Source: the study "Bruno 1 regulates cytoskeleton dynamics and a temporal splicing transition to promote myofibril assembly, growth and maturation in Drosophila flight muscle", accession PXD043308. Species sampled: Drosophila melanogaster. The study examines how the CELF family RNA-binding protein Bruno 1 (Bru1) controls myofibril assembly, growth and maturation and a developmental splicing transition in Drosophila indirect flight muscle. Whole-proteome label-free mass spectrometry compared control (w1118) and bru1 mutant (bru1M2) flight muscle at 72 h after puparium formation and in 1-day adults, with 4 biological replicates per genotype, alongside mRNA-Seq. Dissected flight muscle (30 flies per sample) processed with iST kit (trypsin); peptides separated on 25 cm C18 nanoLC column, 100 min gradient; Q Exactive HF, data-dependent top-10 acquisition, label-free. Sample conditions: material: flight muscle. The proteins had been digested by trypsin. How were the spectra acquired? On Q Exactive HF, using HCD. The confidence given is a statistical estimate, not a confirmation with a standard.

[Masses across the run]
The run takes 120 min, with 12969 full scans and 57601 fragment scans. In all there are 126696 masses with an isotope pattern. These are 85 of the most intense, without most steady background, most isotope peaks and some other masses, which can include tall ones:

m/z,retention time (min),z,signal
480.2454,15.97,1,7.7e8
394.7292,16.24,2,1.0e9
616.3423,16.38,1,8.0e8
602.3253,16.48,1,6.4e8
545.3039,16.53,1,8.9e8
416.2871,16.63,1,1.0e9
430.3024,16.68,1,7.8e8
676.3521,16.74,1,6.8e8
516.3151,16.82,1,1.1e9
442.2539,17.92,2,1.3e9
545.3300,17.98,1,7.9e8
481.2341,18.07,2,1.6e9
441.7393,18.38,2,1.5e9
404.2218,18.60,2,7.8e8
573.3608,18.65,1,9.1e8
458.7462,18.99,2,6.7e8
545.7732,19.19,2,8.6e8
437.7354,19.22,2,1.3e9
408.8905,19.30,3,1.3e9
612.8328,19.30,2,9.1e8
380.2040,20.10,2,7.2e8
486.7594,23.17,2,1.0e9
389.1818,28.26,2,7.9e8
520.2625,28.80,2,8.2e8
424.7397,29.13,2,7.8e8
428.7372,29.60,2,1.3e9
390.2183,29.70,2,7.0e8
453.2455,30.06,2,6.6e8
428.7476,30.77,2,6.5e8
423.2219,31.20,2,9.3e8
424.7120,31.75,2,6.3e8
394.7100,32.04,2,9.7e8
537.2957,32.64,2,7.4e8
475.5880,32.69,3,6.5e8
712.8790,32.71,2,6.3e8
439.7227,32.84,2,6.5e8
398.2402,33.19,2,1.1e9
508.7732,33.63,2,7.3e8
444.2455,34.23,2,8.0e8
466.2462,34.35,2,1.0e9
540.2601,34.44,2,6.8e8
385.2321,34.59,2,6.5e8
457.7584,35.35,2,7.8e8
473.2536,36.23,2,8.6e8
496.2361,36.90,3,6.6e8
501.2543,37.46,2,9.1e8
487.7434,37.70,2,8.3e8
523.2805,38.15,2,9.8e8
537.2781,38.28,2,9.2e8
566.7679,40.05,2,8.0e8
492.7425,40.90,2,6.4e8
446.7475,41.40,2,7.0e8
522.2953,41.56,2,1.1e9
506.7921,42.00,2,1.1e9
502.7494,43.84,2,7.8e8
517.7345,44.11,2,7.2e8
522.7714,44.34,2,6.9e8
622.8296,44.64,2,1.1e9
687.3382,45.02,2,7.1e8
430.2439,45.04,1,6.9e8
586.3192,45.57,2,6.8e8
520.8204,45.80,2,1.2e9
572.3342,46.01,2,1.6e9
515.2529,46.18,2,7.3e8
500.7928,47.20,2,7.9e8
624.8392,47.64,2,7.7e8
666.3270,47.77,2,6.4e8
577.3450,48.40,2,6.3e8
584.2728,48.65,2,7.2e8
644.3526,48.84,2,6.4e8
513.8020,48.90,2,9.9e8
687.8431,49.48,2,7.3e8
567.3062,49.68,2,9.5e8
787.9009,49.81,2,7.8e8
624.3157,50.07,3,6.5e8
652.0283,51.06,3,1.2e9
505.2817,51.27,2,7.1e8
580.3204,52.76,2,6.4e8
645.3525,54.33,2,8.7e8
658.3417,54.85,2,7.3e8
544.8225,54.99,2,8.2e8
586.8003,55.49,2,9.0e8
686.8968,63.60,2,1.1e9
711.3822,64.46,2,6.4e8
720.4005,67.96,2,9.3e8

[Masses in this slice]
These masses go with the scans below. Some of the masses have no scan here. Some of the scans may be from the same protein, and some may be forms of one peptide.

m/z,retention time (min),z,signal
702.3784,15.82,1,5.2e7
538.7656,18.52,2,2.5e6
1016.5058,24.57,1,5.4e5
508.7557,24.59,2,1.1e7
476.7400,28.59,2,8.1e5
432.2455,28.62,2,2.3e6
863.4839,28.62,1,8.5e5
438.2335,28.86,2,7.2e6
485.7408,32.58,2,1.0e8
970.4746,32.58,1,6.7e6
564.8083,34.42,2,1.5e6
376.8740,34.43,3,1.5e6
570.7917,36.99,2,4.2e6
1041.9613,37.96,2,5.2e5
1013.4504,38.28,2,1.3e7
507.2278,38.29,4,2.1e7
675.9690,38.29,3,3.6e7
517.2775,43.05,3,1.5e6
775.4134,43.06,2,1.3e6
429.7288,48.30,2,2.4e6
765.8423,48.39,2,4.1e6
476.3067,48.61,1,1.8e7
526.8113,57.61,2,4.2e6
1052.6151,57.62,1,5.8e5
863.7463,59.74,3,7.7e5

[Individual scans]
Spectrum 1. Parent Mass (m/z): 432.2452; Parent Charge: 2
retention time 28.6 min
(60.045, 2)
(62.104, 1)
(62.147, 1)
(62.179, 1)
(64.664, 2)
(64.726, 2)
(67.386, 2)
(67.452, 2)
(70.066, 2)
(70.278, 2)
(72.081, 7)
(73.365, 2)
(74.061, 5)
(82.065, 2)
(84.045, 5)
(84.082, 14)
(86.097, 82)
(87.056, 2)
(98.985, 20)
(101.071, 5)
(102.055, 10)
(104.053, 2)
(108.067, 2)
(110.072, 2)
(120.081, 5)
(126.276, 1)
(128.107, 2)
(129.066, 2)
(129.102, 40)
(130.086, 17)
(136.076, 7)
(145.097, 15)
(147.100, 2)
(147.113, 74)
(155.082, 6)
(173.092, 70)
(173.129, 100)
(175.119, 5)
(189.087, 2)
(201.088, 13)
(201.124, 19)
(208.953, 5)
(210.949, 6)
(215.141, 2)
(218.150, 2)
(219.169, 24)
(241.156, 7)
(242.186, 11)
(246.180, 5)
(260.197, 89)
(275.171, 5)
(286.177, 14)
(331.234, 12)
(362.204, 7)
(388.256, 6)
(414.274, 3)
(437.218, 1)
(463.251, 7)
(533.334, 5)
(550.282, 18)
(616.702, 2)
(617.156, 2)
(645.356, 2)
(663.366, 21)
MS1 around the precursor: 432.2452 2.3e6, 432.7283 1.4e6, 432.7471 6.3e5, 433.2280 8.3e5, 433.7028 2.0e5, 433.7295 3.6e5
Ranking:
1. SIISTSGAK | 0.99
Assignments: a1 at 60.045; imm(T) at 74.061; imm(K-NH3) at 84.082; imm(L/I) at 86.097; internal GA-CO at 101.071; internal GA at 129.066; y1-H2O at 129.102; y1-NH3 at 130.086; y1 at 147.113; y4-NH3++ at 173.092; a2 at 173.129; internal ST at 189.087; b2 at 201.124; y2 at 218.150; y3 at 275.171; y4 at 362.204; y5 at 463.251; y6 at 550.282; y7-H2O at 645.356; y7 at 663.366

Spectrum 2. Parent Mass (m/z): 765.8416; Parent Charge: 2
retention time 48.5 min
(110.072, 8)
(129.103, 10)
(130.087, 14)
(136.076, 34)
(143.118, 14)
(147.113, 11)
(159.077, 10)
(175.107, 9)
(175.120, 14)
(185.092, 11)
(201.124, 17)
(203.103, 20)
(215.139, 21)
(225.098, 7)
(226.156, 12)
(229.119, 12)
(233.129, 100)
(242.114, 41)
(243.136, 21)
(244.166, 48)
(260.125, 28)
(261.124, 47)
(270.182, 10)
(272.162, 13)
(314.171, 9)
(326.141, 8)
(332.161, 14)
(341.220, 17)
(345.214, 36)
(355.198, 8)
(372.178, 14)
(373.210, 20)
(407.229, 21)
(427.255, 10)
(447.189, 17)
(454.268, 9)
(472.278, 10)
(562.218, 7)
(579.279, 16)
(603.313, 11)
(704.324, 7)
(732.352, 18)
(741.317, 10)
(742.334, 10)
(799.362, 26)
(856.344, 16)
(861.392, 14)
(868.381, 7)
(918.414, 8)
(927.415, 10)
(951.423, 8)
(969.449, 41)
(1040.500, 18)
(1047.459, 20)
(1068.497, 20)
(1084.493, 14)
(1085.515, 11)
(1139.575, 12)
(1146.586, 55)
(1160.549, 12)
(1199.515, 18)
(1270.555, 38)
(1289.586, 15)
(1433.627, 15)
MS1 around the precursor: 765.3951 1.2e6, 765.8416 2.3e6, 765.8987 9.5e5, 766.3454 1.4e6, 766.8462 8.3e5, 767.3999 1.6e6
Ranking:
1. PYADDGLGYGDYPK | 0.99
Assignments: y1-H2O at 129.103; y1-NH3 at 130.087; imm(Y) at 136.076; y1 at 147.113; y2-H2O at 226.156; a2 at 233.129; y2 at 244.166; b2 at 261.124; b3 at 332.161; y3 at 407.229; b4 at 447.189; b5 at 562.218; y5 at 579.279; y6 at 742.334; y7 at 799.362; y10 at 1084.493; y11 at 1199.515; y12 at 1270.555; y13 at 1433.627

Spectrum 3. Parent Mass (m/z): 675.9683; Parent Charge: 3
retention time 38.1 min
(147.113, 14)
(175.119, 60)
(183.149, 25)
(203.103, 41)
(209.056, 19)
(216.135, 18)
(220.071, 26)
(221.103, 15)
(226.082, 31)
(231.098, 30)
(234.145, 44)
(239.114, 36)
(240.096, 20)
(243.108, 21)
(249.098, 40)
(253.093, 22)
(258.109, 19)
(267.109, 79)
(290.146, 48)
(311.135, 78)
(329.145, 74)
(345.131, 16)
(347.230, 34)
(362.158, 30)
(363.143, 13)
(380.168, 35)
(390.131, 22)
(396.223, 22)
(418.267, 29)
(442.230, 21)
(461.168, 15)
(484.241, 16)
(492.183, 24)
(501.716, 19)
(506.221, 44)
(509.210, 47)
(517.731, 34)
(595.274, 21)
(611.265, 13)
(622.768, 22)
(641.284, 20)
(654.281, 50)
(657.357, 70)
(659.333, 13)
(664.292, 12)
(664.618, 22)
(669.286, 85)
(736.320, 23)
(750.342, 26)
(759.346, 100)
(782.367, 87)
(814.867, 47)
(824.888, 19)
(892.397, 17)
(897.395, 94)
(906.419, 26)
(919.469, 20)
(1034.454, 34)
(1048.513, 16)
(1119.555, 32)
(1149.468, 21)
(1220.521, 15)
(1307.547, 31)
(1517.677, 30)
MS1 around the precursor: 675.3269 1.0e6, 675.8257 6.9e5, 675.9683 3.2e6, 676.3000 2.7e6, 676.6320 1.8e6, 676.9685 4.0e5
Ranking:
1. NQHEPISADHDLYSEDR | 0.99
Assignments: y1 at 175.119; b2-NH3 at 226.082; internal HE-CO at 239.114; b2 at 243.108; internal HE-H2O at 249.098; internal DH at 253.093; internal HE at 267.109; y2 at 290.146; b3-H2O at 362.158; b3-NH3 at 363.143; b3 at 380.168; internal PISAD at 484.241; b4-NH3 at 492.183; y4 at 506.221; b4 at 509.210; y8++ at 517.731; b11++ at 622.768; y11++ at 654.281; y5 at 669.286; y13-H2O++ at 750.342; y13++ at 759.346; y6 at 782.367; y14-H2O++ at 814.867; y15++ at 892.397; y7 at 897.395; y8 at 1034.454; y10 at 1220.521; y11 at 1307.547; y13 at 1517.677
Probable co-eluting peptide: TEAESENLELSK, 2+, precursor 675.33. Ions: y1 at 147.113; b2 at 231.098; y2 at 234.145; y3 at 347.230; y8 at 919.469; y9 at 1048.513; y10 at 1119.555

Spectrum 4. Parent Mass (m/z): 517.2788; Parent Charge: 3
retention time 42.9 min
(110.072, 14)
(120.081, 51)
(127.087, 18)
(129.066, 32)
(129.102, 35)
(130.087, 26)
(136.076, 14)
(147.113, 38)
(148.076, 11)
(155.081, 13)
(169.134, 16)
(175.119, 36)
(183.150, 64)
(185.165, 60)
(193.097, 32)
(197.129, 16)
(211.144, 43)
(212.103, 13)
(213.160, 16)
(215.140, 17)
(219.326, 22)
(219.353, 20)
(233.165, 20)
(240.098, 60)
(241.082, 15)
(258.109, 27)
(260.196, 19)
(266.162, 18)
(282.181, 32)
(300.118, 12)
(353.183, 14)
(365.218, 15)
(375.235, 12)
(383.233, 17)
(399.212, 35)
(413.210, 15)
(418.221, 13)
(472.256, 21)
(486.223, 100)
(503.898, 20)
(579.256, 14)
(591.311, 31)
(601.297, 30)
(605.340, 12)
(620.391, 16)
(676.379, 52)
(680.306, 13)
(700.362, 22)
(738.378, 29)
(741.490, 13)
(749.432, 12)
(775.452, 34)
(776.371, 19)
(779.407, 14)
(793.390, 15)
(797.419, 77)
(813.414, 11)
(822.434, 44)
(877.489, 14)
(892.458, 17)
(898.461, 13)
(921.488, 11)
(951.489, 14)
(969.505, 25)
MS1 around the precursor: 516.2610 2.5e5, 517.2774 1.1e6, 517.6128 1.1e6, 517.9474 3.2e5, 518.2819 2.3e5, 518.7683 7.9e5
Ranking:
1. EQLPLATPVESHTK | 0.99
Assignments: imm(H) at 110.072; y1-H2O at 129.102; y1-NH3 at 130.087; y1 at 147.113; b2-H2O at 240.098; b2-NH3 at 241.082; b2 at 258.109; internal PLA at 282.181; b3-H2O at 353.183; y7++ at 399.212; y4 at 472.256; y5 at 601.297; y6 at 700.362; y7-H2O at 779.407; y7 at 797.419; y8 at 898.461; y9-H2O at 951.489; y9 at 969.505

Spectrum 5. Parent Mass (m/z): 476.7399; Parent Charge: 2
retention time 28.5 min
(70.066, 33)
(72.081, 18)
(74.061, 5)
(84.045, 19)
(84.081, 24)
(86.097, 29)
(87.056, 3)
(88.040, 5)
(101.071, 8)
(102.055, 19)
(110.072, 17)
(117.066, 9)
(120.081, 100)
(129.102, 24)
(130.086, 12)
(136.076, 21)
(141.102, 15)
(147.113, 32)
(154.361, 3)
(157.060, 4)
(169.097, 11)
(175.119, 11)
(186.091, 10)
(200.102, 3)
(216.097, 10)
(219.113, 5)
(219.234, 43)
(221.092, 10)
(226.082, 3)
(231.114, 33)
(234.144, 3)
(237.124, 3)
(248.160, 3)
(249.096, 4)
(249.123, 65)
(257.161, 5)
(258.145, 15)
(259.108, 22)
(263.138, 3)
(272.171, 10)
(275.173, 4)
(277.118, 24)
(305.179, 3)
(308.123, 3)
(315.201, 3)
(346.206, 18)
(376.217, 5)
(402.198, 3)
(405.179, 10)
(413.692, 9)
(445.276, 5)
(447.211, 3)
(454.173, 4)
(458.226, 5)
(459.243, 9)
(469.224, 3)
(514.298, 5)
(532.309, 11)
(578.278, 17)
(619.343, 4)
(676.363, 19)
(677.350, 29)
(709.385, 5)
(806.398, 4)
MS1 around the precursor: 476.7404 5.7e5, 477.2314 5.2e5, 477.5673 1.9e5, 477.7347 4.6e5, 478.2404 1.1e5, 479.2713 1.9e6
Ranking:
1. EFGSSVAQK | 0.99
Assignments: imm(V) at 72.081; imm(E-H2O) at 84.045; imm(K-NH3) at 84.081; imm(Q) at 101.071; a1 at 102.055; imm(F) at 120.081; y1-H2O at 129.102; y1-NH3 at 130.086; y1 at 147.113; internal AQ at 200.102; a2 at 249.123; y2-H2O at 257.161; y2-NH3 at 258.145; b2-H2O at 259.108; y2 at 275.173; b2 at 277.118; y3 at 346.206; y4 at 445.276; y5-H2O at 514.298; y5 at 532.309; y6 at 619.343; y7 at 676.363; y8-NH3 at 806.398

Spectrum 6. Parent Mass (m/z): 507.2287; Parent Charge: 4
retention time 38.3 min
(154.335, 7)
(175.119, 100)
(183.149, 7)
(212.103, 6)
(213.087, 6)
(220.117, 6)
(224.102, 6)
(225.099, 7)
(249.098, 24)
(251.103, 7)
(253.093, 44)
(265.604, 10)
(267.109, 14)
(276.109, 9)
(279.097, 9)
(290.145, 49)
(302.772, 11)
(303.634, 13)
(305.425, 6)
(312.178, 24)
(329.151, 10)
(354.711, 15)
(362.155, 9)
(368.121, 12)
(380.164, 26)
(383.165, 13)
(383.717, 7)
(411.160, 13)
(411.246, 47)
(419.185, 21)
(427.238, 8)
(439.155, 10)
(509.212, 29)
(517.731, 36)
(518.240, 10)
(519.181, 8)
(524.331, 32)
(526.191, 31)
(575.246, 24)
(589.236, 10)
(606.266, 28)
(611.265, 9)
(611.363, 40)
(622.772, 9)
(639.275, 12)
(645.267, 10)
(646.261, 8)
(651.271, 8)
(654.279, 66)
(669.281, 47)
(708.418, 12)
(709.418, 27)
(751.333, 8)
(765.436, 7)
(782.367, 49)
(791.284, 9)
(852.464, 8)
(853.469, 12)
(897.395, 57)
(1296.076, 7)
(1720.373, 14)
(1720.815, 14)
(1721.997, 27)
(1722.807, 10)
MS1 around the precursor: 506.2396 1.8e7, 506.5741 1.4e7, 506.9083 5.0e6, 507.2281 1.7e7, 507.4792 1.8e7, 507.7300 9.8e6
Same neutral mass as scan 3, in a different charge state and at about the same time. Recurring here: scan 3's b11++, y1, y2, y5, y6, y7, y8++ and y11++.
Ranking:
1. NQHEPISADHDLYSEDR | 0.99
Assignments: y1 at 175.119; b2-H2O at 225.099; internal HE-H2O at 249.098; internal YS at 251.103; internal DH at 253.093; internal HE at 267.109; y2 at 290.145; b5++ at 303.634; b3-H2O at 362.155; internal DHD at 368.121; b3 at 380.164; internal SADH at 411.160; y3 at 419.185; internal ADHD at 439.155; b4 at 509.212; y8++ at 517.731; y9++ at 575.246; b5-NH3 at 589.236; b5 at 606.266; b11++ at 622.772; y11-H2O++ at 645.267; y5-H2O at 651.271; y11++ at 654.279; y5 at 669.281; y6 at 782.367; y7 at 897.395

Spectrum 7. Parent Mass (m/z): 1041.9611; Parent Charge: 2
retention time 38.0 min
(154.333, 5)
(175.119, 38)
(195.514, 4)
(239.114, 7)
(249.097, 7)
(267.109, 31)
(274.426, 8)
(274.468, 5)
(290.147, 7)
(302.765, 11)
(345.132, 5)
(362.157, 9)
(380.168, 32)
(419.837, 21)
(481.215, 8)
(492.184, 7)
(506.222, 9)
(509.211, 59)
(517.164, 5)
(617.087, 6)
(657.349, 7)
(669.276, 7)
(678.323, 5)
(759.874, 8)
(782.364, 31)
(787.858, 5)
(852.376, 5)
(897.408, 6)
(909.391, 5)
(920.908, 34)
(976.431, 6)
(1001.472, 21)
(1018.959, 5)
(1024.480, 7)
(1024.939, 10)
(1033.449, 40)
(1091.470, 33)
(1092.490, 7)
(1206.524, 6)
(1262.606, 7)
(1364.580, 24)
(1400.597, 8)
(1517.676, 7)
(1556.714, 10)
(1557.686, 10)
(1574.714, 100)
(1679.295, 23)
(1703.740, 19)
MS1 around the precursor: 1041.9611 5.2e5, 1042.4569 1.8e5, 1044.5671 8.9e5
Relative to scan 6, the neutral mass is about 57.02 Da heavier. Shared peaks include scan 6's b3, b4, y1, y2, y5, y6 and y7.
Ranking:
1. NQHEPISADH(+57.02)DLYSEDR | 0.75
Assignments: y1 at 175.119; internal HE-CO at 239.114; internal HE-H2O at 249.097; internal HE at 267.109; y2 at 290.147; b3-H2O at 362.157; b3 at 380.168; a4 at 481.215; b4-NH3 at 492.184; y4 at 506.222; b4 at 509.211; y5 at 669.276; internal PISADH(+57.02) at 678.323; y6 at 782.364; y13++ at 787.858; y14++ at 852.376; y7 at 897.408; y15++ at 920.908; y16-NH3++ at 976.431; p-NH3++ at 1033.449; y8 at 1091.470; y9 at 1206.524; y11 at 1364.580; y13-H2O at 1556.714; y13-NH3 at 1557.686; y13 at 1574.714; y14 at 1703.740

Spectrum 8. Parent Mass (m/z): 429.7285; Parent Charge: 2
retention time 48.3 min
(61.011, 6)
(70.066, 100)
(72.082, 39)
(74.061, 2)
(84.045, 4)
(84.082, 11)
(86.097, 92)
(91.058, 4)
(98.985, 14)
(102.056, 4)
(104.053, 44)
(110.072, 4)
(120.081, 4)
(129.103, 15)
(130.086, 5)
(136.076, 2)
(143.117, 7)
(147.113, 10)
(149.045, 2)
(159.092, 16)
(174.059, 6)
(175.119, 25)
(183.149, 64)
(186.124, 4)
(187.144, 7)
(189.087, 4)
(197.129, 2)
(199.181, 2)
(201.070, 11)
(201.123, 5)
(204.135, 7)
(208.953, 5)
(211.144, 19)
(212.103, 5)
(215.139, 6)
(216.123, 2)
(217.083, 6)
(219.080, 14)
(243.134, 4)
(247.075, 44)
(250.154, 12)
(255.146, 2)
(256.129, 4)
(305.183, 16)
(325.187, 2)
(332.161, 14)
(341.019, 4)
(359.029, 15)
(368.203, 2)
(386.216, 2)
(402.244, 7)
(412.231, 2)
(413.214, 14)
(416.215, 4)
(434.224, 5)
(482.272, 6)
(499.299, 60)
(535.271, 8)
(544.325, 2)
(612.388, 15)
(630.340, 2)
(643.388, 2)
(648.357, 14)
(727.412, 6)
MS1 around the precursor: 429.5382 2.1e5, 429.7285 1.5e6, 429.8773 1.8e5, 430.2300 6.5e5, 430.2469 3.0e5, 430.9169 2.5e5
Ranking:
1. MDLPNLR | 0.99
Assignments: imm(P) at 70.066; imm(L/I) at 86.097; imm(M) at 104.053; y1 at 175.119; internal LP-CO at 183.149; internal LP at 211.144; internal PN at 212.103; a2 at 219.080; b2 at 247.075; y4++ at 250.154; internal LPN at 325.187; a3 at 332.161; y3 at 402.244; y4-NH3 at 482.272; y4 at 499.299; y5 at 612.388; y6 at 727.412

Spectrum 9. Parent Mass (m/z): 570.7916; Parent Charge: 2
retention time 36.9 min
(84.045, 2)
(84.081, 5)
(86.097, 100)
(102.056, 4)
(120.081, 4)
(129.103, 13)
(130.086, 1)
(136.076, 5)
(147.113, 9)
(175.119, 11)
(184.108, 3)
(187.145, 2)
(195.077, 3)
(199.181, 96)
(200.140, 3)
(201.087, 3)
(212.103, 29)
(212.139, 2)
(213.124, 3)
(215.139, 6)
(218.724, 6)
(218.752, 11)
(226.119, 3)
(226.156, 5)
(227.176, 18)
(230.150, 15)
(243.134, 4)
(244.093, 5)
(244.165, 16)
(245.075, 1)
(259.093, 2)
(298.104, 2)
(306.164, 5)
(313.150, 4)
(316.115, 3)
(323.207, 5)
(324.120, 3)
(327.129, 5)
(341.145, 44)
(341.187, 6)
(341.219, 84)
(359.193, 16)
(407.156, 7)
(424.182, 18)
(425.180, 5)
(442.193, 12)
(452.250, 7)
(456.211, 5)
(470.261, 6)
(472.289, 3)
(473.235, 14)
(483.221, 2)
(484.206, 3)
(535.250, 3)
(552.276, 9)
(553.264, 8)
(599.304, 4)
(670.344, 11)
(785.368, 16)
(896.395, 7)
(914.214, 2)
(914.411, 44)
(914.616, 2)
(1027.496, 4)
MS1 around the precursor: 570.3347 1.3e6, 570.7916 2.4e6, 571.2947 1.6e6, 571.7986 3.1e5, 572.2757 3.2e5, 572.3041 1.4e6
Ranking:
1. LIEDAEEPPK | 0.99
Assignments: imm(E-H2O) at 84.045; imm(K-NH3) at 84.081; imm(L/I) at 86.097; imm(E) at 102.056; y1-H2O at 129.103; y1-NH3 at 130.086; y1 at 147.113; a2 at 199.181; internal AE at 201.087; internal IE-CO at 215.139; y2-H2O at 226.156; b2 at 227.176; internal IE at 243.134; y2 at 244.165; internal EE at 259.093; internal EDA-H2O at 298.104; internal EDA at 316.115; y3-H2O at 323.207; y3 at 341.219; y4-H2O at 452.250; y4 at 470.261; y5 at 599.304; y6 at 670.344; y7 at 785.368; y8-H2O at 896.395; y8 at 914.411; y9 at 1027.496

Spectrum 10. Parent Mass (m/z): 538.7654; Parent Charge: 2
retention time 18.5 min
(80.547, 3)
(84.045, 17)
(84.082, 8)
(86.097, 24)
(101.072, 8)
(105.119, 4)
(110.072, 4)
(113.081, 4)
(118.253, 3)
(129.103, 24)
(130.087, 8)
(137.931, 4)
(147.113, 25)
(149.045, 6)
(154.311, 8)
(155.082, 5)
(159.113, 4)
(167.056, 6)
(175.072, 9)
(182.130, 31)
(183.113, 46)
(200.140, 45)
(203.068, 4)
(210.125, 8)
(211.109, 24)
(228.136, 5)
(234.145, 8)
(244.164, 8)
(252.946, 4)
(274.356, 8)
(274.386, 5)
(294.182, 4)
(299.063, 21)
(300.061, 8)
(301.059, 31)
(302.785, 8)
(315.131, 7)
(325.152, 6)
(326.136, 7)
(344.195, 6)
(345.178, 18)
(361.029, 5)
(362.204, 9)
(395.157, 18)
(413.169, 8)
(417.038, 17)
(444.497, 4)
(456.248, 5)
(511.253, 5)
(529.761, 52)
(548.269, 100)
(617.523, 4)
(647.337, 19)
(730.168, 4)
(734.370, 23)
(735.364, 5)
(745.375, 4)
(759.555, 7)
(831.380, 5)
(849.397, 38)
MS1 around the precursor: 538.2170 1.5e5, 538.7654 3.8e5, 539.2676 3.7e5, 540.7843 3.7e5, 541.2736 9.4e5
Ranking:
1. QVDSVGEQSK | 0.99
Assignments: imm(E-H2O) at 84.045; imm(K-NH3) at 84.082; a1 at 101.072; y1-H2O at 129.103; y1-NH3 at 130.087; y1 at 147.113; internal DS-CO at 175.072; a2 at 200.140; internal DS at 203.068; b2-H2O at 210.125; b2-NH3 at 211.109; b2 at 228.136; y2 at 234.145; internal GEQ at 315.131; b3-H2O at 325.152; b3-NH3 at 326.136; y3-H2O at 344.195; y3-NH3 at 345.178; y3 at 362.204; b4-NH3 at 413.169; b5-H2O at 511.253; p-H2O++ at 529.761; y5 at 548.269; y6 at 647.337; y7 at 734.370; y8-H2O at 831.380; y8 at 849.397

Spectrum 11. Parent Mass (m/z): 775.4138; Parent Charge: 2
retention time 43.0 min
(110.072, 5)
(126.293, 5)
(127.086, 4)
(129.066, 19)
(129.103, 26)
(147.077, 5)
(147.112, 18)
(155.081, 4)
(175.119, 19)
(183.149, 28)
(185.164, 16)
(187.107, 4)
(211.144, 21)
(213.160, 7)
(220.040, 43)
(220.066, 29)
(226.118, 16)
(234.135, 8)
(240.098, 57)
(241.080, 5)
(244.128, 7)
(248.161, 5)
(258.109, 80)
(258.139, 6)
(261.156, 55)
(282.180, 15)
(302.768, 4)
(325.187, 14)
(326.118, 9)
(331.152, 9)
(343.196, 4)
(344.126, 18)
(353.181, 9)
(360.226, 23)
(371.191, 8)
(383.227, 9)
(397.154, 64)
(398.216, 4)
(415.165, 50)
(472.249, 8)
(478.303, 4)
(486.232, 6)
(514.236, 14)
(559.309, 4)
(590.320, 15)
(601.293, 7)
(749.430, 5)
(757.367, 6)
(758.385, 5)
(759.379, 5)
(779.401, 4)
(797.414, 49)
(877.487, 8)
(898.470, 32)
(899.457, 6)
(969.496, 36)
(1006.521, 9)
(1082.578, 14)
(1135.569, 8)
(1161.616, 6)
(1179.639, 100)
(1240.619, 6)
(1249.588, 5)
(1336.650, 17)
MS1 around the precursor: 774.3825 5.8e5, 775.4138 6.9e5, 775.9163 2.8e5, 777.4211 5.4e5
The same neutral mass as scan 4, in a different charge state and at about the same time. Shared peaks include that scan's b2, y1, y4, y5, y7, y8 and y9.
Ranking:
1. EQLPLATPVESHTK | 0.99
Assignments: imm(H) at 110.072; y1-H2O at 129.103; y1 at 147.112; internal LP-CO at 183.149; internal LP at 211.144; b2-H2O at 240.098; b2-NH3 at 241.080; y2 at 248.161; b2 at 258.109; internal PLA at 282.180; a3 at 343.196; b3-H2O at 353.181; b3 at 371.191; internal PLAT at 383.227; y4 at 472.249; y11++ at 590.320; y5 at 601.293; y7-H2O at 779.401; y7 at 797.414; y8 at 898.470; y9 at 969.496; y10 at 1082.578; y11-H2O at 1161.616; y11 at 1179.639

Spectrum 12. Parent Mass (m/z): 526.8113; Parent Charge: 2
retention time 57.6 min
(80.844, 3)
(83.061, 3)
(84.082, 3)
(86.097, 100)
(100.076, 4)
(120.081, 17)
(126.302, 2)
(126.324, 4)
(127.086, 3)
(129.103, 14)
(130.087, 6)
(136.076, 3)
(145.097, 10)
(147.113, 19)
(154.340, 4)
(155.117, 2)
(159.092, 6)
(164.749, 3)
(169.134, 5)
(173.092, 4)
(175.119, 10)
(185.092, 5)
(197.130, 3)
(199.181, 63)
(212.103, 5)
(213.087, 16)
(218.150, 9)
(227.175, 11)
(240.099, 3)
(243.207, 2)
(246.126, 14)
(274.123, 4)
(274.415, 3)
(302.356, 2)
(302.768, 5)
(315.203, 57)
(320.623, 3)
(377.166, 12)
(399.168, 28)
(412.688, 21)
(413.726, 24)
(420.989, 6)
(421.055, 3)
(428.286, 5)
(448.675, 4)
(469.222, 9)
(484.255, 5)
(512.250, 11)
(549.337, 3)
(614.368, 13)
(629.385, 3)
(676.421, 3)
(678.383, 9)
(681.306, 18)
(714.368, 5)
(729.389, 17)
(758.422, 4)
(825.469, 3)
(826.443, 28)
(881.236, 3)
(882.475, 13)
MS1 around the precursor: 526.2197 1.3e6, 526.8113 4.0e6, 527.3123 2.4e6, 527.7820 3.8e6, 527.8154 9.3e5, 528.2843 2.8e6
Ranking:
1. IIPDWLPAK | 0.99
Assignments: imm(K-NH3) at 84.082; imm(L/I) at 86.097; y1-H2O at 129.103; y1-NH3 at 130.087; y1 at 147.113; imm(W) at 159.092; internal PD-CO at 185.092; a2 at 199.181; internal PD at 213.087; y2 at 218.150; b2 at 227.175; y3 at 315.203; internal PDW at 399.168; y7++ at 413.726; y4 at 428.286; internal IPDW at 512.250; y5 at 614.368; y6 at 729.389; y7 at 826.443

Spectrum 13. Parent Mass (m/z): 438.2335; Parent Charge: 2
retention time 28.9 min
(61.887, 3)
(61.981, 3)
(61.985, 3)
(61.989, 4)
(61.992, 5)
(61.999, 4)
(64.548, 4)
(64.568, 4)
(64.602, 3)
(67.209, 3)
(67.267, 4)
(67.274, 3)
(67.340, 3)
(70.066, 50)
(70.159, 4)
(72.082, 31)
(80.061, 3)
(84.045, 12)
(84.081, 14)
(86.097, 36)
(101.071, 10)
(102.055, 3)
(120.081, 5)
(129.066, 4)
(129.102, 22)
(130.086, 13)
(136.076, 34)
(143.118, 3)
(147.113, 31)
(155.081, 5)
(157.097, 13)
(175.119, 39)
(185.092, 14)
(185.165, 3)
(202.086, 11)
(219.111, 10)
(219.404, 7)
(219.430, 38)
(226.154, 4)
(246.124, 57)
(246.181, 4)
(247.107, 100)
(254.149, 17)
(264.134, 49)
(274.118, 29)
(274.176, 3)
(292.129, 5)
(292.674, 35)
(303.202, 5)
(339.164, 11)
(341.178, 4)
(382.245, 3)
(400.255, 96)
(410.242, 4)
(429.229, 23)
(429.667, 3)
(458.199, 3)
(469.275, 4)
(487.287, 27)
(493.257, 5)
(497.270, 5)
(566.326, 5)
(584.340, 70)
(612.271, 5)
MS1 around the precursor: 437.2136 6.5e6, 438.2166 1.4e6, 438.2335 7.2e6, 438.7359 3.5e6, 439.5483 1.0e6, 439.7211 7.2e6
Ranking:
1. QYPSPGVK | 0.99
Assignments: imm(P) at 70.066; imm(V) at 72.082; imm(Q-NH3) at 84.045; imm(K-NH3) at 84.081; a1 at 101.071; y1-H2O at 129.102; y1-NH3 at 130.086; imm(Y) at 136.076; y1 at 147.113; internal PG at 155.081; internal GV at 157.097; internal PS at 185.092; y2 at 246.181; internal PGV at 254.149; a2 at 264.134; b2-H2O at 274.118; b2 at 292.129; y6++ at 292.674; y3 at 303.202; internal PSPG at 339.164; y4-H2O at 382.245; y4 at 400.255; p-H2O++ at 429.229; b4-H2O at 458.199; y5-H2O at 469.275; y5 at 487.287; y6-H2O at 566.326; y6 at 584.340; b6-H2O at 612.271

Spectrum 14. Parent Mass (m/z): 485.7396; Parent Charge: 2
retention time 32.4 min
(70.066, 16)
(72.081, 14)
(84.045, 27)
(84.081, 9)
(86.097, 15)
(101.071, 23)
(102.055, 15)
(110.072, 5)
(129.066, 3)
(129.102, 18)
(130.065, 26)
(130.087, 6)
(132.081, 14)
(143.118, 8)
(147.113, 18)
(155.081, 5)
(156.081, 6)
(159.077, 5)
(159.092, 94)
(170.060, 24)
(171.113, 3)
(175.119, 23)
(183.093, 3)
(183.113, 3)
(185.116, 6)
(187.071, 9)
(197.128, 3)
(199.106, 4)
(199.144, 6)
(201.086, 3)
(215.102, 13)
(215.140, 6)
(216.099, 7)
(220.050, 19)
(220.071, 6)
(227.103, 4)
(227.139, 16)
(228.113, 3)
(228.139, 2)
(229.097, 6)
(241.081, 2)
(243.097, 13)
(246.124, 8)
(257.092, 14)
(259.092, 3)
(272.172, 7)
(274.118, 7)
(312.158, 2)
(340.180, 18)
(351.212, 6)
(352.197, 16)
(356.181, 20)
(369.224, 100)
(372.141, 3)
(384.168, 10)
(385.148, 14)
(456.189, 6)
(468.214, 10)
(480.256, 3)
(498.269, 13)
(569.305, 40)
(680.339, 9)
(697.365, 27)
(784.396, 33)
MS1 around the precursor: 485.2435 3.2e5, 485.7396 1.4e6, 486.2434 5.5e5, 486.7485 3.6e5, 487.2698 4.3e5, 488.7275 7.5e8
Ranking:
1. WSQAEPPR | 0.99
Assignments: imm(P) at 70.066; imm(E-H2O) at 84.045; imm(Q) at 101.071; imm(E) at 102.055; imm(W) at 159.092; y1 at 175.119; internal EP-CO at 199.106; internal AE at 201.086; internal SQ at 216.099; internal EP at 227.103; a2 at 246.124; y2 at 272.172; b2 at 274.118; y6-H2O++ at 340.180; y3-H2O at 351.212; y3-NH3 at 352.197; y3 at 369.224; b3-H2O at 384.168; b3-NH3 at 385.148; b4-NH3 at 456.189; y4-H2O at 480.256; y4 at 498.269; y5 at 569.305; y6-NH3 at 680.339; y6 at 697.365; y7 at 784.396

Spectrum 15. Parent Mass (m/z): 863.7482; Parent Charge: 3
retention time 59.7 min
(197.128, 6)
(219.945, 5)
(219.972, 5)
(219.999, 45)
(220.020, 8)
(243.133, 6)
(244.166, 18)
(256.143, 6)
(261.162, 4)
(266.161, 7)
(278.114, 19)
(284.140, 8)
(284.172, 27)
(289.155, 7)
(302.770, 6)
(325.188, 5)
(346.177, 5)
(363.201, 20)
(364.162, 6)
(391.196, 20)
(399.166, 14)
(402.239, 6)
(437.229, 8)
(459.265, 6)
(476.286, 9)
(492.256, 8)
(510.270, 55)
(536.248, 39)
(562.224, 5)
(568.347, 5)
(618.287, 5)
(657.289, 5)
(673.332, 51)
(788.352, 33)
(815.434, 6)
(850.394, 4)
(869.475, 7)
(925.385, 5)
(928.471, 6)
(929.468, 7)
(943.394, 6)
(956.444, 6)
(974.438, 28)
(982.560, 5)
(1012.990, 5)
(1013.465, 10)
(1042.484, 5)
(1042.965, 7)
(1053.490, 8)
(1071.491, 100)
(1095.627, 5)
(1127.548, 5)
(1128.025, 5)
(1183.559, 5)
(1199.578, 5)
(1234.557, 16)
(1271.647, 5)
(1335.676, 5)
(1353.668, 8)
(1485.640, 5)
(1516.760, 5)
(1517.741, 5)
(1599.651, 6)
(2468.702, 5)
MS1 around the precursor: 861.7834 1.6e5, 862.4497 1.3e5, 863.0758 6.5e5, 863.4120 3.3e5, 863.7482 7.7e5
Ranking:
1. LGYGLGVEAKDSYYPWDYPEHK picked at isotope +2 | 0.99
Assignments: internal PW-CO at 256.143; y2-H2O at 266.161; internal GYG at 278.114; internal PW at 284.140; y2 at 284.172; a4 at 363.201; internal PEH at 364.162; b4 at 391.196; internal PWD at 399.166; y4-H2O at 492.256; y4 at 510.270; y8++ at 536.248; y5 at 673.332; y6 at 788.352; y7-H2O at 956.444; y7 at 974.438; y17++ at 1042.484; y8-H2O at 1053.490; y8 at 1071.491; y19++ at 1127.548; y9 at 1234.557; b13-H2O at 1335.676; b13 at 1353.668; b14 at 1516.760; y12 at 1599.651

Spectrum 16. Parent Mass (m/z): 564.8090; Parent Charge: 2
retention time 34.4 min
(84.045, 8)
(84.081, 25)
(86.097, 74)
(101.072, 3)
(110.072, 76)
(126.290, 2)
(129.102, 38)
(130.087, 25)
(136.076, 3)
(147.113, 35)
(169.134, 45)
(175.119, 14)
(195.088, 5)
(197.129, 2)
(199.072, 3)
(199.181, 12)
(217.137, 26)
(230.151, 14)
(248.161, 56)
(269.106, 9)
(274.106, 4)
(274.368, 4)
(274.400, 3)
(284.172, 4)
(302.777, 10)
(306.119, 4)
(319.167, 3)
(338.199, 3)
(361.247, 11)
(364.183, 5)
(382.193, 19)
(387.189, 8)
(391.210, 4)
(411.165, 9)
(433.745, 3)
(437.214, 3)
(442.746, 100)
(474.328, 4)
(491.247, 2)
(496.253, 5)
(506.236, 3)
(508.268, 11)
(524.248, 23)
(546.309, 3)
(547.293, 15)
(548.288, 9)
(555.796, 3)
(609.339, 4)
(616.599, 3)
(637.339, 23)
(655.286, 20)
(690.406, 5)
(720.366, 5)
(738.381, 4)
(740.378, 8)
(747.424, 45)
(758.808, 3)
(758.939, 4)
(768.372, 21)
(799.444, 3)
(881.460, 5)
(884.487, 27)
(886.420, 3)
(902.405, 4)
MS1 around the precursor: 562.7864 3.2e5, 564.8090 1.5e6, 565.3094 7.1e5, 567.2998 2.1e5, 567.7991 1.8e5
Ranking:
1. LMHGSEIITK | 0.99
Assignments: imm(E-H2O) at 84.045; imm(K-NH3) at 84.081; imm(L/I) at 86.097; imm(H) at 110.072; y1-H2O at 129.102; y1-NH3 at 130.087; y1 at 147.113; internal HG at 195.088; a2 at 217.137; y2-H2O at 230.151; y2 at 248.161; internal MH at 269.106; internal GSE at 274.106; y3 at 361.247; b3-H2O at 364.183; b3 at 382.193; internal GSEI at 387.189; internal HGSE at 411.165; y8-H2O++ at 433.745; y8++ at 442.746; y4 at 474.328; y9++ at 508.268; p-H2O++ at 555.796; b6 at 655.286; y6 at 690.406; a7 at 740.378; y7 at 747.424; b7 at 768.372; b8 at 881.460; y8 at 884.487

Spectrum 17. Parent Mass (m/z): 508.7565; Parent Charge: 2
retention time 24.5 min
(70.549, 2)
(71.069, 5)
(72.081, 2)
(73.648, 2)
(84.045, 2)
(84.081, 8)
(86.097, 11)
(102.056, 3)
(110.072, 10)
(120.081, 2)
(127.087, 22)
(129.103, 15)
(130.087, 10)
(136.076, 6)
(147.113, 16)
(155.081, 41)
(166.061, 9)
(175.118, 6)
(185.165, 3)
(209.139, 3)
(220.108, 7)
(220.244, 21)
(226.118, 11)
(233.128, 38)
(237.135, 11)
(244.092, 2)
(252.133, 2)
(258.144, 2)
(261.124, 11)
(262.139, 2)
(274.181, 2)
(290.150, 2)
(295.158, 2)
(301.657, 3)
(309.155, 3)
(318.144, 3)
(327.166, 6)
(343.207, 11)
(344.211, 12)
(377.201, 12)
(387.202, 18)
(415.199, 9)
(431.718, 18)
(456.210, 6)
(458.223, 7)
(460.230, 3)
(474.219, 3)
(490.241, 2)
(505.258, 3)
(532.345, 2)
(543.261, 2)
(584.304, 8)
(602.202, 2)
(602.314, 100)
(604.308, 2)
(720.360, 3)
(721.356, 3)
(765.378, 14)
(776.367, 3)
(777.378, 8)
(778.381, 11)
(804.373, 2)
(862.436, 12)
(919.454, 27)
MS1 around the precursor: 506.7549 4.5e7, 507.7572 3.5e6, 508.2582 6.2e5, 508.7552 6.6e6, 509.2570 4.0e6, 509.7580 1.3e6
Ranking:
1. PGPYPQTEK | 0.99
Assignments: imm(E-H2O) at 84.045; imm(K-NH3) at 84.081; imm(E) at 102.056; a2 at 127.087; y1-H2O at 129.103; y1-NH3 at 130.087; imm(Y) at 136.076; y1 at 147.113; b2 at 155.081; internal PQ at 226.118; internal PY-CO at 233.128; b3 at 252.133; y2-H2O at 258.144; internal PY at 261.124; y5++ at 301.657; internal PQT-H2O at 309.155; internal GPY at 318.144; internal PQT at 327.166; y3 at 377.201; a4 at 387.202; b4 at 415.199; y7++ at 431.718; internal PQTE at 456.210; y8++ at 460.230; y4 at 505.258; y5-H2O at 584.304; y5 at 602.314; y6 at 765.378; y7 at 862.436; y8 at 919.454

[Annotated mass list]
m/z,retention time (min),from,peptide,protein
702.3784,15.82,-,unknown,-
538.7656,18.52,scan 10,QVDSVGEQSK,mRpL45
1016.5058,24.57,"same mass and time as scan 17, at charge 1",PGPYPQTEK,RE31024p (C7LAB3)
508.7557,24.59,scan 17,PGPYPQTEK,RE31024p (C7LAB3)
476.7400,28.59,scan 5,EFGSSVAQK,GEO08256p1 (Q9W306)
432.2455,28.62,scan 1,SIISTSGAK,mRpL45
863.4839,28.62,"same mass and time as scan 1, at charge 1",SIISTSGAK,mRpL45
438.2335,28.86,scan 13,QYPSPGVK,RE31024p (C7LAB3)
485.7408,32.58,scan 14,WSQAEPPR,RE31024p (C7LAB3)
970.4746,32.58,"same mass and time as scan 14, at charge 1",WSQAEPPR,RE31024p (C7LAB3)
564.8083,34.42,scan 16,LMHGSEIITK,mRpL45
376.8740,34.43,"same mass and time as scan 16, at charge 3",LMHGSEIITK,mRpL45
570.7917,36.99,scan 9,LIEDAEEPPK,mRpL45
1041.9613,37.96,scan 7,NQHEPISADH(+57.02)DLYSEDR (uncertain),"RE31024p (C7LAB3), if the peptide is right"
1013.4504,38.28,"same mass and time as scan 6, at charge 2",NQHEPISADHDLYSEDR,RE31024p (C7LAB3)
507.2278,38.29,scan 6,NQHEPISADHDLYSEDR,RE31024p (C7LAB3)
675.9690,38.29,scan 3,NQHEPISADHDLYSEDR,RE31024p (C7LAB3)
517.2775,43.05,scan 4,EQLPLATPVESHTK,mRpL45
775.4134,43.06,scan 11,EQLPLATPVESHTK,mRpL45
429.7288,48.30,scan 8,MDLPNLR,mRpL45
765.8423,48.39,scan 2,PYADDGLGYGDYPK,RE31024p (C7LAB3)
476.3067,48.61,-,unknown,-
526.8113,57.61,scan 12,IIPDWLPAK,mRpL45
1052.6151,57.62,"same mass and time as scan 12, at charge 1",IIPDWLPAK,mRpL45
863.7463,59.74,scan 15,LGYGLGVEAKDSYYPWDYPEHK picked at isotope +2,RE31024p (C7LAB3)

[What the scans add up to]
- Scans 1, 4, 8, 9, 10, 11, 12 and 16: 7 peptides of Large ribosomal subunit protein mL45 (mRpL45, Q9VCX3). These scans cover residues 70-76, 129-137, 262-271, 296-304, 313-322 and 333-356 of its 361 residues.
- Scans 2, 3, 6, 13, 14, 15 and 17: 6 peptides of RE31024p (CG3192-RB, C7LAB3). These scans cover residues 57-65, 83-118, 120-144 and 181-188 of its 194 residues. Scan 7 may belong here too.